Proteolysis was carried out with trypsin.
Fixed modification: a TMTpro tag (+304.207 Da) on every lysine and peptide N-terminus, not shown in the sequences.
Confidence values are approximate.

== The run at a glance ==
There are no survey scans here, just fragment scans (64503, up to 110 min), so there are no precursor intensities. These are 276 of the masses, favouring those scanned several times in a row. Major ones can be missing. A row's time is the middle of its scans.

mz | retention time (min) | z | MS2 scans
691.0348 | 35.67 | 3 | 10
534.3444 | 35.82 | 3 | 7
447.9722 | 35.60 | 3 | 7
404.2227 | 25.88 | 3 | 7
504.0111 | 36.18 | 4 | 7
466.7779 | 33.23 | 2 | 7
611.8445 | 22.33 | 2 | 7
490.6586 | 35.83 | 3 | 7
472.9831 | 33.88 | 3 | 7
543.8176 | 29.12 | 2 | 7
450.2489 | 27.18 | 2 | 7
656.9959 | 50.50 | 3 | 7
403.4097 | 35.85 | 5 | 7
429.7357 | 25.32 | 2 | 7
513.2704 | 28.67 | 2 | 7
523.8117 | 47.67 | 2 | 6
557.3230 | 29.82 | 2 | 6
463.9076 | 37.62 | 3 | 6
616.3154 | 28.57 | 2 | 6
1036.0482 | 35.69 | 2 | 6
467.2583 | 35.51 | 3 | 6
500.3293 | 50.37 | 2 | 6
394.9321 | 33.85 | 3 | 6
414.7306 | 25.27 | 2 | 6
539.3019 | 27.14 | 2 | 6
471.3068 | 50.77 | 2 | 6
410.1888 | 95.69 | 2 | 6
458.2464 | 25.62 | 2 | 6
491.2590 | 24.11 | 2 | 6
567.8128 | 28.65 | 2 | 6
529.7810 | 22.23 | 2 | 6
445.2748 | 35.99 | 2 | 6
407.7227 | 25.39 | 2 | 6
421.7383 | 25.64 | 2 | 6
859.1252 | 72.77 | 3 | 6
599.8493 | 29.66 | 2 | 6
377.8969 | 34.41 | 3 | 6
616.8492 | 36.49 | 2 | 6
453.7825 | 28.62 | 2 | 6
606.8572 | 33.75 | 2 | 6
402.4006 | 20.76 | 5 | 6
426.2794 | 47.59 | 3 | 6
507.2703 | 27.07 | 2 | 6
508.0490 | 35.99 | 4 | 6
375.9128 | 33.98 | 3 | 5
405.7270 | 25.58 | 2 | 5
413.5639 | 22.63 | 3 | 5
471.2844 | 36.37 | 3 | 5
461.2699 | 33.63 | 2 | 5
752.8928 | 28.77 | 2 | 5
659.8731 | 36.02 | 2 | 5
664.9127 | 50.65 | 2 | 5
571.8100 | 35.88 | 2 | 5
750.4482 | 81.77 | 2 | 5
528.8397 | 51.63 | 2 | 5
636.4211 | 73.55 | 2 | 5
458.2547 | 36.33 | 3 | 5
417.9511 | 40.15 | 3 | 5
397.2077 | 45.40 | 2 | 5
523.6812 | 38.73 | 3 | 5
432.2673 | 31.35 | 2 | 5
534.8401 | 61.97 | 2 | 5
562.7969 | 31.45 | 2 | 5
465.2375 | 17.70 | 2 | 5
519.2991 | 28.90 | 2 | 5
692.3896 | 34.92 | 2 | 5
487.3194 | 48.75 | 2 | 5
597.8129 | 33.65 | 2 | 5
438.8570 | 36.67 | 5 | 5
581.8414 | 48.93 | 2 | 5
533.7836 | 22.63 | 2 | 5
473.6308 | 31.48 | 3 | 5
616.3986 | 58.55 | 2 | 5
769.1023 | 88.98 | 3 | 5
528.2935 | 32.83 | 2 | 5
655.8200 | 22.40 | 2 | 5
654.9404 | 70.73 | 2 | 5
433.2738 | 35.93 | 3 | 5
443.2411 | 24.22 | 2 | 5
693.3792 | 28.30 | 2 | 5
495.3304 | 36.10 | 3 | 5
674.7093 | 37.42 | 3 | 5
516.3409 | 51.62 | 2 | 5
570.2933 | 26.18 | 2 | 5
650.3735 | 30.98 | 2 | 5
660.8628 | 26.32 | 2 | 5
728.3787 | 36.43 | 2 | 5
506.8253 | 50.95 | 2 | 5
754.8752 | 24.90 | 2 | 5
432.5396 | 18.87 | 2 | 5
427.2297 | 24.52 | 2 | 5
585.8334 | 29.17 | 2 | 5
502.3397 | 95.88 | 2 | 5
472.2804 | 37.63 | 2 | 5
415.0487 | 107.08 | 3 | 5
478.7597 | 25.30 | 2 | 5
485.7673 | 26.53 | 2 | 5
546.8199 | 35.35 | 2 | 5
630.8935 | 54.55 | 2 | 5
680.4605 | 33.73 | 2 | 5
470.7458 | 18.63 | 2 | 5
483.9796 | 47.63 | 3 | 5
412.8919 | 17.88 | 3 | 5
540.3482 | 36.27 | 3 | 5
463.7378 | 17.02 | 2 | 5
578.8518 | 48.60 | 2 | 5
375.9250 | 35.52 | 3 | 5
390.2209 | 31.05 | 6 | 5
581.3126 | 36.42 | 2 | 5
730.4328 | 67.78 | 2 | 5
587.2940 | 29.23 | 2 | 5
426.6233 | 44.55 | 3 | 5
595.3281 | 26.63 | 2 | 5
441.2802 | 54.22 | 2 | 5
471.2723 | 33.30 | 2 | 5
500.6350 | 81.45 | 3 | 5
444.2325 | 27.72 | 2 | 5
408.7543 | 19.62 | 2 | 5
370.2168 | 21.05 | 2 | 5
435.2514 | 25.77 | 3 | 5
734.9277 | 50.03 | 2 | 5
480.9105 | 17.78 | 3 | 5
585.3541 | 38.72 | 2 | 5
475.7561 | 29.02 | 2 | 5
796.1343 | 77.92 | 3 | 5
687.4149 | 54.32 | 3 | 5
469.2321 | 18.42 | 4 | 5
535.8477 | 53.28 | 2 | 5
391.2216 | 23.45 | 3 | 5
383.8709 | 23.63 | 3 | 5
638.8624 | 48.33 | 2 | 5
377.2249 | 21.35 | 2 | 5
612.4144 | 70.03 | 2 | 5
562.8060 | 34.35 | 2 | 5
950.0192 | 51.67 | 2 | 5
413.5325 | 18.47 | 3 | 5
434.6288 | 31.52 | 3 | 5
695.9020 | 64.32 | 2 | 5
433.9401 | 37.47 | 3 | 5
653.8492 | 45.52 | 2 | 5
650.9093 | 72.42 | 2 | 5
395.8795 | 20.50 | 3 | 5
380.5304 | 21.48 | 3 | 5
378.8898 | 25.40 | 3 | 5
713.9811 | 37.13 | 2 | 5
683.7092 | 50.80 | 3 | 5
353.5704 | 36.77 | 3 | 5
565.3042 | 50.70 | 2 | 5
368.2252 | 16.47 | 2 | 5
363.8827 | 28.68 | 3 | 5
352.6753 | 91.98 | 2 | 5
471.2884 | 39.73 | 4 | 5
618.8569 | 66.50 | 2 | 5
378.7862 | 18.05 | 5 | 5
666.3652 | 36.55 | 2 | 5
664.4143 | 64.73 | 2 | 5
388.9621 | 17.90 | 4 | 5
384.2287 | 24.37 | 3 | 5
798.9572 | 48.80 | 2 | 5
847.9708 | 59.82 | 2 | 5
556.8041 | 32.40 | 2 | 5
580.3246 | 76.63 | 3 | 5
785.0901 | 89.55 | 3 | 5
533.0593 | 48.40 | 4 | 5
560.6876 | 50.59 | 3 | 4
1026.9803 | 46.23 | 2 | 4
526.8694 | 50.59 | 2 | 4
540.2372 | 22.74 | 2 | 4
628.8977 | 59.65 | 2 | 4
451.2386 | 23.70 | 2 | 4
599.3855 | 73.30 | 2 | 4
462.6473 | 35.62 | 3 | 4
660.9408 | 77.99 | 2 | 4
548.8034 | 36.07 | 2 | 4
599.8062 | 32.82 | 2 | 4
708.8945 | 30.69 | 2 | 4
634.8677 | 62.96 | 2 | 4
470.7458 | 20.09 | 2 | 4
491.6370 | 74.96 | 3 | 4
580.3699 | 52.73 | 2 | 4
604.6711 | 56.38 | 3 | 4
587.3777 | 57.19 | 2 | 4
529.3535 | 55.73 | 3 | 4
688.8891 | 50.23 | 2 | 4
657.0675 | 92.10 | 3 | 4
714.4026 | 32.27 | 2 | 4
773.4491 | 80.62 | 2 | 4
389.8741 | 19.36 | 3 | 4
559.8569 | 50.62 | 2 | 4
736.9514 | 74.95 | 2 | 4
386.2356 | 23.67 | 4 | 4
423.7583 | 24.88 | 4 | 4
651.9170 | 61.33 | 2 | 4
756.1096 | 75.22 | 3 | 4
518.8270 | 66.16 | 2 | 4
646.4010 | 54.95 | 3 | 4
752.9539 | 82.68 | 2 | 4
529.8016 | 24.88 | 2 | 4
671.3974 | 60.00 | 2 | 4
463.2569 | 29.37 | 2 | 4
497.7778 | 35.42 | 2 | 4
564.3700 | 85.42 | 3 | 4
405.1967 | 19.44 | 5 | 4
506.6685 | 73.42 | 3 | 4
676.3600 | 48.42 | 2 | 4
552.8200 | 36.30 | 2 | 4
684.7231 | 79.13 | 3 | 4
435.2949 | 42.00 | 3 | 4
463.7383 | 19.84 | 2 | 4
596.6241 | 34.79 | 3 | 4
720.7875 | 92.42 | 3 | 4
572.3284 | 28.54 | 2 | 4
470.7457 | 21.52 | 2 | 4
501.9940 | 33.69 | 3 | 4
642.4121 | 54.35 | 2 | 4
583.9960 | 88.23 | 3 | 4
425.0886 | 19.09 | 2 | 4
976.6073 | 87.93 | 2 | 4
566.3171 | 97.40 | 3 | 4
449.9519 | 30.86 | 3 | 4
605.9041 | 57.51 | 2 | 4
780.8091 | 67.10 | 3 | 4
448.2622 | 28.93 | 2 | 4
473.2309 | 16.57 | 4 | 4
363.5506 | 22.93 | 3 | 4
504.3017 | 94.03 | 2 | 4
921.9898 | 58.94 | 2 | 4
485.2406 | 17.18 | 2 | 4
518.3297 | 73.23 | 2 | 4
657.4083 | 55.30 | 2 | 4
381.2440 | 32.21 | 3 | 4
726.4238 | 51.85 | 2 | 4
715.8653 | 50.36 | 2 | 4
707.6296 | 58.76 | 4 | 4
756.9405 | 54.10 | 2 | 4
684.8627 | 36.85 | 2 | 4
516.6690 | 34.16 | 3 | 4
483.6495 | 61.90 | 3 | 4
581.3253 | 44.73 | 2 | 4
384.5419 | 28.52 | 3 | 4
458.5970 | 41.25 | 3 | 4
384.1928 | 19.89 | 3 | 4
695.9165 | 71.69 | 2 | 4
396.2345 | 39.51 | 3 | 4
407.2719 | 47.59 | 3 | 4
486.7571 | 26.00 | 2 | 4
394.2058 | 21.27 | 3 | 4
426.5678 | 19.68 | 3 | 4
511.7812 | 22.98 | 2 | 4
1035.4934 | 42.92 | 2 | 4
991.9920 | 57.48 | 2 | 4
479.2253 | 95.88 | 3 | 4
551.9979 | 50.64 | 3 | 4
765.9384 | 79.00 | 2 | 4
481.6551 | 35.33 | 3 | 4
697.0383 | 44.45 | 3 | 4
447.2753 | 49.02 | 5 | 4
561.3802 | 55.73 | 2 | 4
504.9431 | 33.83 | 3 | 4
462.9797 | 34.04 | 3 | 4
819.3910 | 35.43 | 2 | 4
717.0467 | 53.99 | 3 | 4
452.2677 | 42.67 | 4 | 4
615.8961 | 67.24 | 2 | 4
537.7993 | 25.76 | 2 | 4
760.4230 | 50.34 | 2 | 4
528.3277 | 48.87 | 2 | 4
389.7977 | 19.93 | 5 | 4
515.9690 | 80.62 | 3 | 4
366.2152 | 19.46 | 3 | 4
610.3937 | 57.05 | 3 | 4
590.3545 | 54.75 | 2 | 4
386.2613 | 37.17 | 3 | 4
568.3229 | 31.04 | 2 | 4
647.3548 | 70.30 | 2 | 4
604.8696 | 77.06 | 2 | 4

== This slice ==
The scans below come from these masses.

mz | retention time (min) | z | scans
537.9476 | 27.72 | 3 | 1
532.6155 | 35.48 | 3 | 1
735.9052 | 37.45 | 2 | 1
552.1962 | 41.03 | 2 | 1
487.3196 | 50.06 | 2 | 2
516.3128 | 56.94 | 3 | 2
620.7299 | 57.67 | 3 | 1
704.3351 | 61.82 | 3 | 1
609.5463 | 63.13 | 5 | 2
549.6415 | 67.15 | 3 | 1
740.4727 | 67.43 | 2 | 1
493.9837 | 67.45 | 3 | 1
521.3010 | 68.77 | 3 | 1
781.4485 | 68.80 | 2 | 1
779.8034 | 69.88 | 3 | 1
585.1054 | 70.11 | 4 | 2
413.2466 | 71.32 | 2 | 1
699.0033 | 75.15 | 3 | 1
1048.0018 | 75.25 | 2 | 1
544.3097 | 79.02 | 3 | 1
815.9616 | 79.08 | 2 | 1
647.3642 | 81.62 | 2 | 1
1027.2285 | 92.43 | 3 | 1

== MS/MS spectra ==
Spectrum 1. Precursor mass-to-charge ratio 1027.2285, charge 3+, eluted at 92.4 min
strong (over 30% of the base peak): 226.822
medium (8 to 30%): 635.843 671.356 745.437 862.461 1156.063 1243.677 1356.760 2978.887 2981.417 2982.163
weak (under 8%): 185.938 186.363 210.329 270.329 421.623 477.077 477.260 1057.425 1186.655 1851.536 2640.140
Candidate peptides:
* KDESSDAPWVLGDLFANPLLQR 60%
Labelled peaks:
862.46 b10^2+
1243.68 y11
635.84 b6^2+
1356.76 y12
671.36 b7^2+
1186.66 y10

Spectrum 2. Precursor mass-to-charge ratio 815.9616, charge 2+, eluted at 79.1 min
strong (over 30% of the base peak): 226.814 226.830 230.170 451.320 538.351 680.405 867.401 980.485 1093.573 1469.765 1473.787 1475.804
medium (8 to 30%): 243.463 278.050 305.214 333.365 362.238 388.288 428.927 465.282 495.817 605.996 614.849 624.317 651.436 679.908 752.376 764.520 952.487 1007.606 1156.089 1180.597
Candidate peptides:
* GMMQDLLSK 99%
Labelled peaks:
867.40 b5
1093.57 b7
538.35 y2
451.32 y1
980.49 b6
764.52 y4
651.44 y3
752.38 b4
1180.60 b8
362.24 b1
305.21 whole tag
1007.61 y6
624.32 b3
952.49 a6
465.28 a2

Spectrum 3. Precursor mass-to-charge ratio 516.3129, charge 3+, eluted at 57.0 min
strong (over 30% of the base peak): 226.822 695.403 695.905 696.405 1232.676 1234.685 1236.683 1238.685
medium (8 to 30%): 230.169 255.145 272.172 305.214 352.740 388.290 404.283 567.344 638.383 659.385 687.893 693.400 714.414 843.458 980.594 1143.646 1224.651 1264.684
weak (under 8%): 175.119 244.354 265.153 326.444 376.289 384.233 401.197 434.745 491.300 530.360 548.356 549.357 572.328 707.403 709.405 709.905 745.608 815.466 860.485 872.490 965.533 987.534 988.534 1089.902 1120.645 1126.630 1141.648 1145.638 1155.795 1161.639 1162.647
Candidate peptides:
* VYFEKPR 99%
Labelled peaks:
696.41 b3-H2O
1143.65 y6
404.28 b1
638.38 b5^2+
255.15 y2-NH3
305.21 whole tag
567.34 b2
272.17 y2
352.74 y3^2+
714.41 b3
843.46 b4
980.59 y5
175.12 y1
376.29 a1
572.33 y6^2+
872.49 int(YFEK)
1126.63 y6-NH3
815.47 a4

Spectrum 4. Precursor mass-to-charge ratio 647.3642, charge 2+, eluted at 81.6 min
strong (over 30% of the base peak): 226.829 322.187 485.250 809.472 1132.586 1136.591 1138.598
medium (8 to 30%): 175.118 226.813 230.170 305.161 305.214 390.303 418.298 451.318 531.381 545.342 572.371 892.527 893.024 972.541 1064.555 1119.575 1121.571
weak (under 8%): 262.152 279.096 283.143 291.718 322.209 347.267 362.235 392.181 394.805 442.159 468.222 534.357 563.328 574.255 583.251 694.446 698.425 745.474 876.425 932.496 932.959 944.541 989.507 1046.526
Candidate peptides:
* IIYDYFR 99%
Labelled peaks:
485.25 y3
322.19 y2
809.47 b4
175.12 y1
418.30 b1
972.54 b5
305.21 whole tag
531.38 b2
305.16 y2-NH3
390.30 a1
392.18 int(IYD)
468.22 y3-NH3
876.43 y6
694.45 b3
944.54 a5
442.16 int(YDY)
583.25 y4-NH3

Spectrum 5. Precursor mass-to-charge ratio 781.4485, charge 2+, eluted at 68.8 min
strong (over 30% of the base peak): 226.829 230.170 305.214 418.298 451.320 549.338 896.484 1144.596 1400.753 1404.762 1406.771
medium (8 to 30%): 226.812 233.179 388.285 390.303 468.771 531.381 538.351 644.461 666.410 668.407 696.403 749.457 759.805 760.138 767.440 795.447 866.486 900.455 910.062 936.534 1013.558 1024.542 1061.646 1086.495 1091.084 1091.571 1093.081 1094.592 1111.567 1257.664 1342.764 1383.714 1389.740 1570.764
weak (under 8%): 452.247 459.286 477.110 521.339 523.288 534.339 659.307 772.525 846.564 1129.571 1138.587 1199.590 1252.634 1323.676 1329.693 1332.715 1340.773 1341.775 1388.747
Candidate peptides:
* LMFAEQSK 99%
Labelled peaks:
418.30 b1
305.21 whole tag
451.32 y1
549.34 b2
896.48 b5
1144.60 y7
390.30 a1
538.35 y2
767.44 b4
666.41 y3
795.45 y4
866.49 y5
696.40 b3
1024.54 b6
1013.56 y6
668.41 a3
1111.57 b7
521.34 a2

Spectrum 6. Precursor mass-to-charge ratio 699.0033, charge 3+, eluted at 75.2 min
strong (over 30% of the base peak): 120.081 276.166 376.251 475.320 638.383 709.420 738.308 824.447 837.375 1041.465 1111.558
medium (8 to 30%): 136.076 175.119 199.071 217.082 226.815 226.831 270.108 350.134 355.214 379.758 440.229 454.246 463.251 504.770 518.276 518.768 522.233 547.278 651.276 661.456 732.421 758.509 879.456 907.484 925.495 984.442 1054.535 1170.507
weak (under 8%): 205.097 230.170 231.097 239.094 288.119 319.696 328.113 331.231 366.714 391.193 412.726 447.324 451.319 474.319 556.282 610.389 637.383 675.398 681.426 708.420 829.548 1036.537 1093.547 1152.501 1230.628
Candidate peptides:
* AVYADTEGFVSEMDTR 99%
Labelled peaks:
738.31 y6
638.38 b3
475.32 b2
276.17 y2
824.45 b5
1041.47 y9
837.38 y7
709.42 b4
1111.56 b8
376.25 b1
120.08 immonium F
984.44 y8
651.28 y5
136.08 immonium Y
907.48 b6-H2O
522.23 y4
270.11 int(ADT-H2O)
350.13 int(YAD)
1170.51 y10
925.50 b6
1054.54 b7
217.08 int(DT)
175.12 y1
199.07 int(DT-H2O)
447.32 a2
288.12 int(ADT)
391.19 y3
231.10 int(TE)
610.39 a3
205.10 int(GF)
1093.55 b8-H2O
1152.50 y10-H2O
681.43 a4
Likely also present: GEIAGM[Oxidation]VGMVAPPLK, charge 3, m/z 698.74; its peaks: y1 451.32, y3 661.46, b4 675.40, b5 732.42, y4 758.51, y5 829.55, b6 879.46

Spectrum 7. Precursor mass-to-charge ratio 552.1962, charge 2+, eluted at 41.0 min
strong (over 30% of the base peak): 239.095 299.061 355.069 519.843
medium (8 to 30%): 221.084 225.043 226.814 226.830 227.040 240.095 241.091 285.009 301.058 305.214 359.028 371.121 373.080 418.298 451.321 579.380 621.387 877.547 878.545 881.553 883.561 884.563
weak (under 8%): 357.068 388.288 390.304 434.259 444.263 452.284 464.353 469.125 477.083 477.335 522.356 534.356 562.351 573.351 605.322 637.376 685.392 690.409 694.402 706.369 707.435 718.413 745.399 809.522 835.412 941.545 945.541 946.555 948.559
Candidate peptides: unknown

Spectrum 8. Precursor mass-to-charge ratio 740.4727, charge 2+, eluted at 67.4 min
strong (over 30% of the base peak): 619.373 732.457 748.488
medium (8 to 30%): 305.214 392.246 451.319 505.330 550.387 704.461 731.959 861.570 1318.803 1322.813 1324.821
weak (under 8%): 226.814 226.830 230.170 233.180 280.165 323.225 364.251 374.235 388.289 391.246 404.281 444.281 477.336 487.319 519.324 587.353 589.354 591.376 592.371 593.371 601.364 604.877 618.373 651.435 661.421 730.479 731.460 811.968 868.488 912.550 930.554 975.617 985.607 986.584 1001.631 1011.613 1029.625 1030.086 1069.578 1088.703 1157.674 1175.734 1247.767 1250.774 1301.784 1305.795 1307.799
Candidate peptides:
* SLNIPTVK 99%
Labelled peaks:
748.49 y4
619.37 b3
732.46 b4
451.32 y1
704.46 a4
392.25 b1
505.33 b2
550.39 y2
861.57 y5
305.21 whole tag
731.96 prec-NH3^2+
1029.63 b7
930.55 b6
591.38 a3
975.62 y6
651.44 y3
730.48 y4-H2O
731.46 prec-H2O^2+
1088.70 y7
1011.61 b7-H2O
364.25 a1
477.34 a2
912.55 b6-H2O
1001.63 a7
487.32 b2-H2O
601.36 b3-H2O

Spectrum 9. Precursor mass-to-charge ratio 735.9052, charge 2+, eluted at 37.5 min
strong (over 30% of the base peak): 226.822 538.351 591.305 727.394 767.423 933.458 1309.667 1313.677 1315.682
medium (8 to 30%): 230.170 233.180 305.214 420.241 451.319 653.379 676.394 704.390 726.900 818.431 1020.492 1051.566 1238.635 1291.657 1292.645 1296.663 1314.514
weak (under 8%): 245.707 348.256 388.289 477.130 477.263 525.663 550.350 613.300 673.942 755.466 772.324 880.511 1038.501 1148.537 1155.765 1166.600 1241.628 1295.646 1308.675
Candidate peptides:
* DGNINDSK 99%
Labelled peaks:
538.35 y2
933.46 b6
591.31 b3
727.39 prec-NH3^2+
767.42 y4
420.24 b1
1051.57 y7
704.39 b4
305.21 whole tag
653.38 y3
818.43 b5
676.39 a4
451.32 y1
726.90 prec-H2O^2+
1020.49 b7
880.51 y5
477.26 b2

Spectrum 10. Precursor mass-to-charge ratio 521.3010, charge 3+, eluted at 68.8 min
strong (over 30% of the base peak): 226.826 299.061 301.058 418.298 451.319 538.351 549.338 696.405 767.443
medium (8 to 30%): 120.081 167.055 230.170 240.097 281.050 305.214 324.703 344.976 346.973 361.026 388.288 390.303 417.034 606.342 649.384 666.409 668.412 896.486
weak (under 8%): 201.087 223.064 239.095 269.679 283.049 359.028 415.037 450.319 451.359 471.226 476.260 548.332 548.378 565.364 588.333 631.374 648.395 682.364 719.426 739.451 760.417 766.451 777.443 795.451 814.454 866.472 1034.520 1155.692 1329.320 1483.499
The same neutral mass as scan 5, at another charge and at about the same time. The peaks in common include scan 5's b2, b3, b4, b5, y1, y2, y3 and y4.
Candidate peptides:
* LMFAEQSK 99%
Labelled peaks:
549.34 b2
696.41 b3
538.35 y2
451.32 y1
418.30 b1
767.44 b4
120.08 immonium F
649.38 y3-NH3
305.21 whole tag
668.41 a3
896.49 b5
324.70 y3-H2O^2+
390.30 a1
666.41 y3
201.09 int(AE)
269.68 y2^2+
739.45 a4
648.40 y3-H2O
777.44 y4-H2O
795.45 y4

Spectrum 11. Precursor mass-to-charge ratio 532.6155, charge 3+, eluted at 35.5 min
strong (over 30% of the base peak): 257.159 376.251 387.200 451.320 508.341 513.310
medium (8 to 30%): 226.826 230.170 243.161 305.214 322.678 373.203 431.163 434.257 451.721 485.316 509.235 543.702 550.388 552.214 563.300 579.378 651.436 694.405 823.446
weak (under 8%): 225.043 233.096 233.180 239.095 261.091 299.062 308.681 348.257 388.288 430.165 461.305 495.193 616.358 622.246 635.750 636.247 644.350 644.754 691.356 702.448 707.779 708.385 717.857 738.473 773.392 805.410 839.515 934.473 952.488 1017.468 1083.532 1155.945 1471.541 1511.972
Candidate peptides:
* AHMEEDAGK 99%
Labelled peaks:
451.32 y1
513.31 b2
508.34 y2
257.16 b2^2+
376.25 b1
387.20 b4^2+
509.24 b6^2+
579.38 y3
694.41 y4
322.68 b3^2+
305.21 whole tag
451.72 b5^2+
485.32 a2
823.45 y5
952.49 y6
644.35 b3
348.26 a1
261.09 int(ME)
233.10 int(ME-CO)
773.39 b4
616.36 a3
1017.47 b6
934.47 y6-H2O
1083.53 y7

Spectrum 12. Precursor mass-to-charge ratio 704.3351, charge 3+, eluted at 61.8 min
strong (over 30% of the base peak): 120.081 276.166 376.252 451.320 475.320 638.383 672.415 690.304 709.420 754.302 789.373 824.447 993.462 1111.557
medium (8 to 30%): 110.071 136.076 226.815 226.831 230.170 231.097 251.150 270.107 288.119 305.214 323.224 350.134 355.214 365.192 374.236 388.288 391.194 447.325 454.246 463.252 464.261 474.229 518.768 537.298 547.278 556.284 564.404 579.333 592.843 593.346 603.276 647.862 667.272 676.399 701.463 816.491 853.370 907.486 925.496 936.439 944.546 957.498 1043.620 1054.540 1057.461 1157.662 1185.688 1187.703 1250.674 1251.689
Against scan 6, this peptide measures about 16.00 Da heavier. Recurring here: that scan's b3, b4, b5, b6, b7, b8, y2 and y3. Moved by the same mass: scan 6's y5 to 667.27, y6 to 754.30, y7 to 853.37, y9 to 1057.46.
Candidate peptides:
* AVYADTEGFVSEM[Oxidation]DTR 99%
Labelled peaks:
475.32 b2
638.38 b3
824.45 b5
690.30 y6-CH4SO
276.17 y2
754.30 y6
709.42 b4
120.08 immonium F
993.46 y9-CH4SO
376.25 b1
789.37 y7-CH4SO
1111.56 b8
853.37 y7
136.08 immonium Y
1057.46 y9
907.49 b6-H2O
667.27 y5
936.44 y8-CH4SO
270.11 int(ADT-H2O)
603.28 y5-CH4SO
305.21 whole tag
925.50 b6
350.13 int(YAD)
391.19 y3
288.12 int(ADT)
447.33 a2
474.23 y4-CH4SO
231.10 int(TE)
1054.54 b7

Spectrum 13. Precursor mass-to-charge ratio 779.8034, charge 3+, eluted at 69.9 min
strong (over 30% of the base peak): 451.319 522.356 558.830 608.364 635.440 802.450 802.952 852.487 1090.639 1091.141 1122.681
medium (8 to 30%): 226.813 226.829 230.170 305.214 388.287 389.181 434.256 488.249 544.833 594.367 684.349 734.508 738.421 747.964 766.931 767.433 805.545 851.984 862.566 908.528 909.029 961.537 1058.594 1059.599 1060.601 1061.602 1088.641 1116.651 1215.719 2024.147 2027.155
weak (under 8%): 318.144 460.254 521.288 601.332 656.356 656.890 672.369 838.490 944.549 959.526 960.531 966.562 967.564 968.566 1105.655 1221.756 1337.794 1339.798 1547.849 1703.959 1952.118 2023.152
Candidate peptides:
* ESYKVPYGAVLAK 99%
Labelled peaks:
608.36 b5^2+
1122.68 y8
558.83 b4^2+
522.36 y2
635.44 y3
451.32 y1
802.95 b9^2+ iso1
802.45 b9^2+
852.49 b10^2+ iso1
862.57 y6
851.98 b10^2+
738.42 b7^2+
734.51 y4
434.26 b1
1215.72 b5
767.43 b8^2+ iso1
1116.65 b4
909.03 b11^2+ iso1
305.21 whole tag
766.93 b8^2+
389.18 int(PYGA)
908.53 b11^2+
805.55 y5
488.25 int(PYGAV)
684.35 b3
521.29 b2
1221.76 y9
318.14 int(PYG)
656.36 a3
601.33 int(PYGAVL)
656.89 b6^2+
1105.66 y8-NH3

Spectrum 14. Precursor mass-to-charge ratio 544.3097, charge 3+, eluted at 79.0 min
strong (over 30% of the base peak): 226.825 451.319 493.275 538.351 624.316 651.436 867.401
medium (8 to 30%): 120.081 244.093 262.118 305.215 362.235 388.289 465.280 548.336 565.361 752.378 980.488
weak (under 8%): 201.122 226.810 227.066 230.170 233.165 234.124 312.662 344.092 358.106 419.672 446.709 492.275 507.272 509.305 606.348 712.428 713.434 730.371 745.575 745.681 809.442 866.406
Same neutral mass as scan 2, in a different charge state and at about the same time. The peaks in common include scan 2's b1, b3, b4, b5, b6, y1, y2 and y3.
Candidate peptides:
* GMMQDLLSK 99%
Labelled peaks:
867.40 b5
538.35 y2
493.28 b2
624.32 b3
451.32 y1
651.44 y3
244.09 int(QD)
980.49 b6
362.24 b1
305.22 whole tag
752.38 b4
465.28 a2
201.12 int(LS)

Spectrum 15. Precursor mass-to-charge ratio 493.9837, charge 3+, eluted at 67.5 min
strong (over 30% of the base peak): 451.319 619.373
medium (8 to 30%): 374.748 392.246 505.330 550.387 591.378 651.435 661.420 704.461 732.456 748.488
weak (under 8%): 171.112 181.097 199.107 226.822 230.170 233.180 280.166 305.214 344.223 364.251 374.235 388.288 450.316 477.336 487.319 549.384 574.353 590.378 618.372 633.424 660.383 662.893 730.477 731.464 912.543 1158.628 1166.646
Same neutral mass as scan 8, in a different charge state and at about the same time. Recurring here: scan 8's b1, b2, b3, b4, y1, y2, y3 and y4.
Candidate peptides:
* SLNIPTVK 99%
Labelled peaks:
619.37 b3
451.32 y1
550.39 y2
748.49 y4
505.33 b2
651.44 y3
732.46 b4
392.25 b1
704.46 a4
591.38 a3
374.75 y4^2+
199.11 int(PT)
171.11 int(PT-CO)
181.10 int(PT-H2O)
730.48 y4-H2O
305.21 whole tag
477.34 a2
633.42 y3-H2O
487.32 b2-H2O
364.25 a1
731.46 y4-NH3
912.54 b6-H2O

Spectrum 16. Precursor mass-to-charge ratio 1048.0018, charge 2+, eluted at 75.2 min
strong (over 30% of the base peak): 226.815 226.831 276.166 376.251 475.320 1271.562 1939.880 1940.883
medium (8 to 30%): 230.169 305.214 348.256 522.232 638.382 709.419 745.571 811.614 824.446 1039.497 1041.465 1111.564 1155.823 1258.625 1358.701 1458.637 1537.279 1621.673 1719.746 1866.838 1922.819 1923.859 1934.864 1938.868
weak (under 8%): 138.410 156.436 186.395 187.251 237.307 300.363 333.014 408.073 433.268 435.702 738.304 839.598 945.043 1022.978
The same neutral mass as scan 6, at another charge and at about the same time. The peaks in common include scan 6's b3, b4, b5, b8, y2, y4, y6 and y9.
Candidate peptides:
* AVYADTEGFVSEMDTR 99%
Labelled peaks:
276.17 y2
376.25 b1
475.32 b2
1271.56 y11
824.45 b5
638.38 b3
1041.47 y9
1039.50 prec-NH3^2+
305.21 whole tag
348.26 a1
522.23 y4
709.42 b4
1111.56 b8
1258.63 b9
1719.75 y15
738.30 y6

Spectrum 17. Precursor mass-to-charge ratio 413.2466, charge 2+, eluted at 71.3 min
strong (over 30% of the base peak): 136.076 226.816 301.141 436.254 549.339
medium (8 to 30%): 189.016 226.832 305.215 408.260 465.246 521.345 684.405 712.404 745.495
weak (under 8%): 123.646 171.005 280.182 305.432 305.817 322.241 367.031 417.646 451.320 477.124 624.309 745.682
Candidate peptides: no confident match

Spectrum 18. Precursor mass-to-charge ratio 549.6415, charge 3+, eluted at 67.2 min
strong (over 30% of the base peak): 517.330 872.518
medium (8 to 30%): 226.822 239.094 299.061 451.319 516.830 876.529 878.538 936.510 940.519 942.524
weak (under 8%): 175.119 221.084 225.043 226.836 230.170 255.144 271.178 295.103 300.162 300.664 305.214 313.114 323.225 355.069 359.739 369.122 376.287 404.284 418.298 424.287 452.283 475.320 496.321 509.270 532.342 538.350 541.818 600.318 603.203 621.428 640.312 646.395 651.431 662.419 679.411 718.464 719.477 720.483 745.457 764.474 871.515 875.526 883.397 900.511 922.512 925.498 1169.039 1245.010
Against scan 2, this peptide measures about 15.99 Da heavier. Recurring here: that scan's y1, y2 and y3. Shifted by that mass: scan 2's b3 to 640.31, b5 to 883.40.
Candidate peptides:
* GM[Oxidation]MQDLLSK 90%
Labelled peaks:
451.32 y1
538.35 y2
883.40 b5
305.21 whole tag
509.27 b2
640.31 b3
651.43 y3

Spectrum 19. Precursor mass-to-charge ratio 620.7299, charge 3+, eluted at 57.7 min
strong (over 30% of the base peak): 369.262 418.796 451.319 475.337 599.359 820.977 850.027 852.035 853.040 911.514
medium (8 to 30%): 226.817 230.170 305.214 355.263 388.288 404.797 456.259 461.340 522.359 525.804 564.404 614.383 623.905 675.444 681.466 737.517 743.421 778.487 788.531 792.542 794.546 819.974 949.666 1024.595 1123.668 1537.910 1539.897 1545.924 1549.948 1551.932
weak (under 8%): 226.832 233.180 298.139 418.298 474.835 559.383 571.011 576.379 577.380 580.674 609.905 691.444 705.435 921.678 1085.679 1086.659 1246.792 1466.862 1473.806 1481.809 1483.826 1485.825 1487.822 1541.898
Candidate peptides:
* KVLPAEYK 99%
Labelled peaks:
475.34 b3^2+
911.51 y5
418.80 b2^2+
451.32 y1
369.26 b1^2+
614.38 y2
743.42 y3
949.67 b3
623.91 b6^2+
1024.60 y6
737.52 b1
305.21 whole tag
1123.67 y7
456.26 y5^2+
559.38 b5^2+
705.44 b7^2+
1246.79 b6
921.68 a3
298.14 int(PAE)

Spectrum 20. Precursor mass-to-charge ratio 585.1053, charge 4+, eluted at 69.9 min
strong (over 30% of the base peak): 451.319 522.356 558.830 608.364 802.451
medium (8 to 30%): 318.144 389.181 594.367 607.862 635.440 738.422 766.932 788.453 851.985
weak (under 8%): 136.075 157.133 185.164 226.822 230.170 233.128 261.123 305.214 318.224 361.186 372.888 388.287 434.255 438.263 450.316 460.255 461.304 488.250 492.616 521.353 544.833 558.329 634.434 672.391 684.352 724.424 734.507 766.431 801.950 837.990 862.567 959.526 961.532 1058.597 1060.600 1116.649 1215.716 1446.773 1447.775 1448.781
Same neutral mass as scan 13, in a different charge state and at about the same time. Recurring here: scan 13's b8^2+, b9^2+, b10^2+, y1, y2, y3, y4 and y6.
Candidate peptides:
* ESYKVPYGAVLAK 99%
Labelled peaks:
608.36 b5^2+
522.36 y2
558.83 b4^2+
802.45 b9^2+
451.32 y1
766.93 b8^2+
635.44 y3
318.14 int(PYG)
389.18 int(PYGA)
851.99 b10^2+
738.42 b7^2+
233.13 int(PY-CO)
305.21 whole tag
261.12 int(PY)
734.51 y4
434.26 b1
488.25 int(PYGAV)
136.08 immonium Y
684.35 b3
1215.72 b5
862.57 y6
318.22 y3^2+
1116.65 b4

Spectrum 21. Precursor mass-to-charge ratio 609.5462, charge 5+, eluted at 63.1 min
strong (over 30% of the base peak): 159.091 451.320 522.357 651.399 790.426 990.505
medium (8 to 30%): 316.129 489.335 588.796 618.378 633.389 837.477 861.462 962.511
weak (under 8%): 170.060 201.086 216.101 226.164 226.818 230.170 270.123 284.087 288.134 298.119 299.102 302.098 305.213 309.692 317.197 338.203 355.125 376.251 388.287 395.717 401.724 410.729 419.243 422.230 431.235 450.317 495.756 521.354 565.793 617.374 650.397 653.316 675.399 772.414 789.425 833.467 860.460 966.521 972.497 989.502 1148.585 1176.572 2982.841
Candidate peptides: unknown

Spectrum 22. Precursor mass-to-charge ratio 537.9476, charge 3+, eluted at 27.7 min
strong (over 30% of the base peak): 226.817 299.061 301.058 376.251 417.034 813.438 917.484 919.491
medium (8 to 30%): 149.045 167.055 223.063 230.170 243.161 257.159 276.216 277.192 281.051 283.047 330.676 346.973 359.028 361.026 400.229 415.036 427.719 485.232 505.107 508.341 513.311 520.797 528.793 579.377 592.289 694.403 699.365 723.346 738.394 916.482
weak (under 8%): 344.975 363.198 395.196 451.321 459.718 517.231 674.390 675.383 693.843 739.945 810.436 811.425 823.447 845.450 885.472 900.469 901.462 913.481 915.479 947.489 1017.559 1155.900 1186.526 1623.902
Against scan 11, the neutral mass is about 16.00 Da heavier. The peaks in common include scan 11's b1, b2, b2^2+, y1, y2, y3, y4 and y5. Moved by the same mass, divided by the ion's charge: that scan's b3^2+ to 330.68, b4^2+ to 395.20, b5^2+ to 459.72, b6^2+ to 517.23.
Candidate peptides:
* AHM[Oxidation]EEDAGK 99%
Labelled peaks:
376.25 b1
508.34 y2
513.31 b2
257.16 b2^2+
579.38 y3
330.68 b3^2+
694.40 y4
451.32 y1
395.20 b4^2+
517.23 b6^2+
459.72 b5^2+
823.45 y5

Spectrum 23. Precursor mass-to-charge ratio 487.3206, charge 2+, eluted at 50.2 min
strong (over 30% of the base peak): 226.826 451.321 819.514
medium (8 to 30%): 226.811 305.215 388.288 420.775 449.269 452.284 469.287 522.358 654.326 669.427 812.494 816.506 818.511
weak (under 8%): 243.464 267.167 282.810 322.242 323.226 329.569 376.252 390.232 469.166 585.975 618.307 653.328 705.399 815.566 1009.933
Candidate peptides: none found

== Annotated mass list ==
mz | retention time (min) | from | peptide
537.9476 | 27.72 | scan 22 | AHM[Oxidation]EEDAGK
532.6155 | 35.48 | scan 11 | AHMEEDAGK
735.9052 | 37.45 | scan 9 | DGNINDSK
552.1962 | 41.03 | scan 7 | unassigned
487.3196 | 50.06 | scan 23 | unassigned
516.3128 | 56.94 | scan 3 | VYFEKPR
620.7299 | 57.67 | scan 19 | KVLPAEYK
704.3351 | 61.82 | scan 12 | AVYADTEGFVSEM[Oxidation]DTR
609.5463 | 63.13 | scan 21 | unassigned
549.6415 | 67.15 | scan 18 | GM[Oxidation]MQDLLSK
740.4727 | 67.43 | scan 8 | SLNIPTVK
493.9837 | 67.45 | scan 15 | SLNIPTVK
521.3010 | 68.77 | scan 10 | LMFAEQSK
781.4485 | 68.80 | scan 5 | LMFAEQSK
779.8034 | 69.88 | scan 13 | ESYKVPYGAVLAK
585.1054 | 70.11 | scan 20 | ESYKVPYGAVLAK
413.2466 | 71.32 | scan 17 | unassigned
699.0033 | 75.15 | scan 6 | AVYADTEGFVSEMDTR
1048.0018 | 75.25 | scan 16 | AVYADTEGFVSEMDTR
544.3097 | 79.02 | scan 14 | GMMQDLLSK
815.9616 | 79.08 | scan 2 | GMMQDLLSK
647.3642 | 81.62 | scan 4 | IIYDYFR
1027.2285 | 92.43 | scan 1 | KDESSDAPWVLGDLFANPLLQR (uncertain)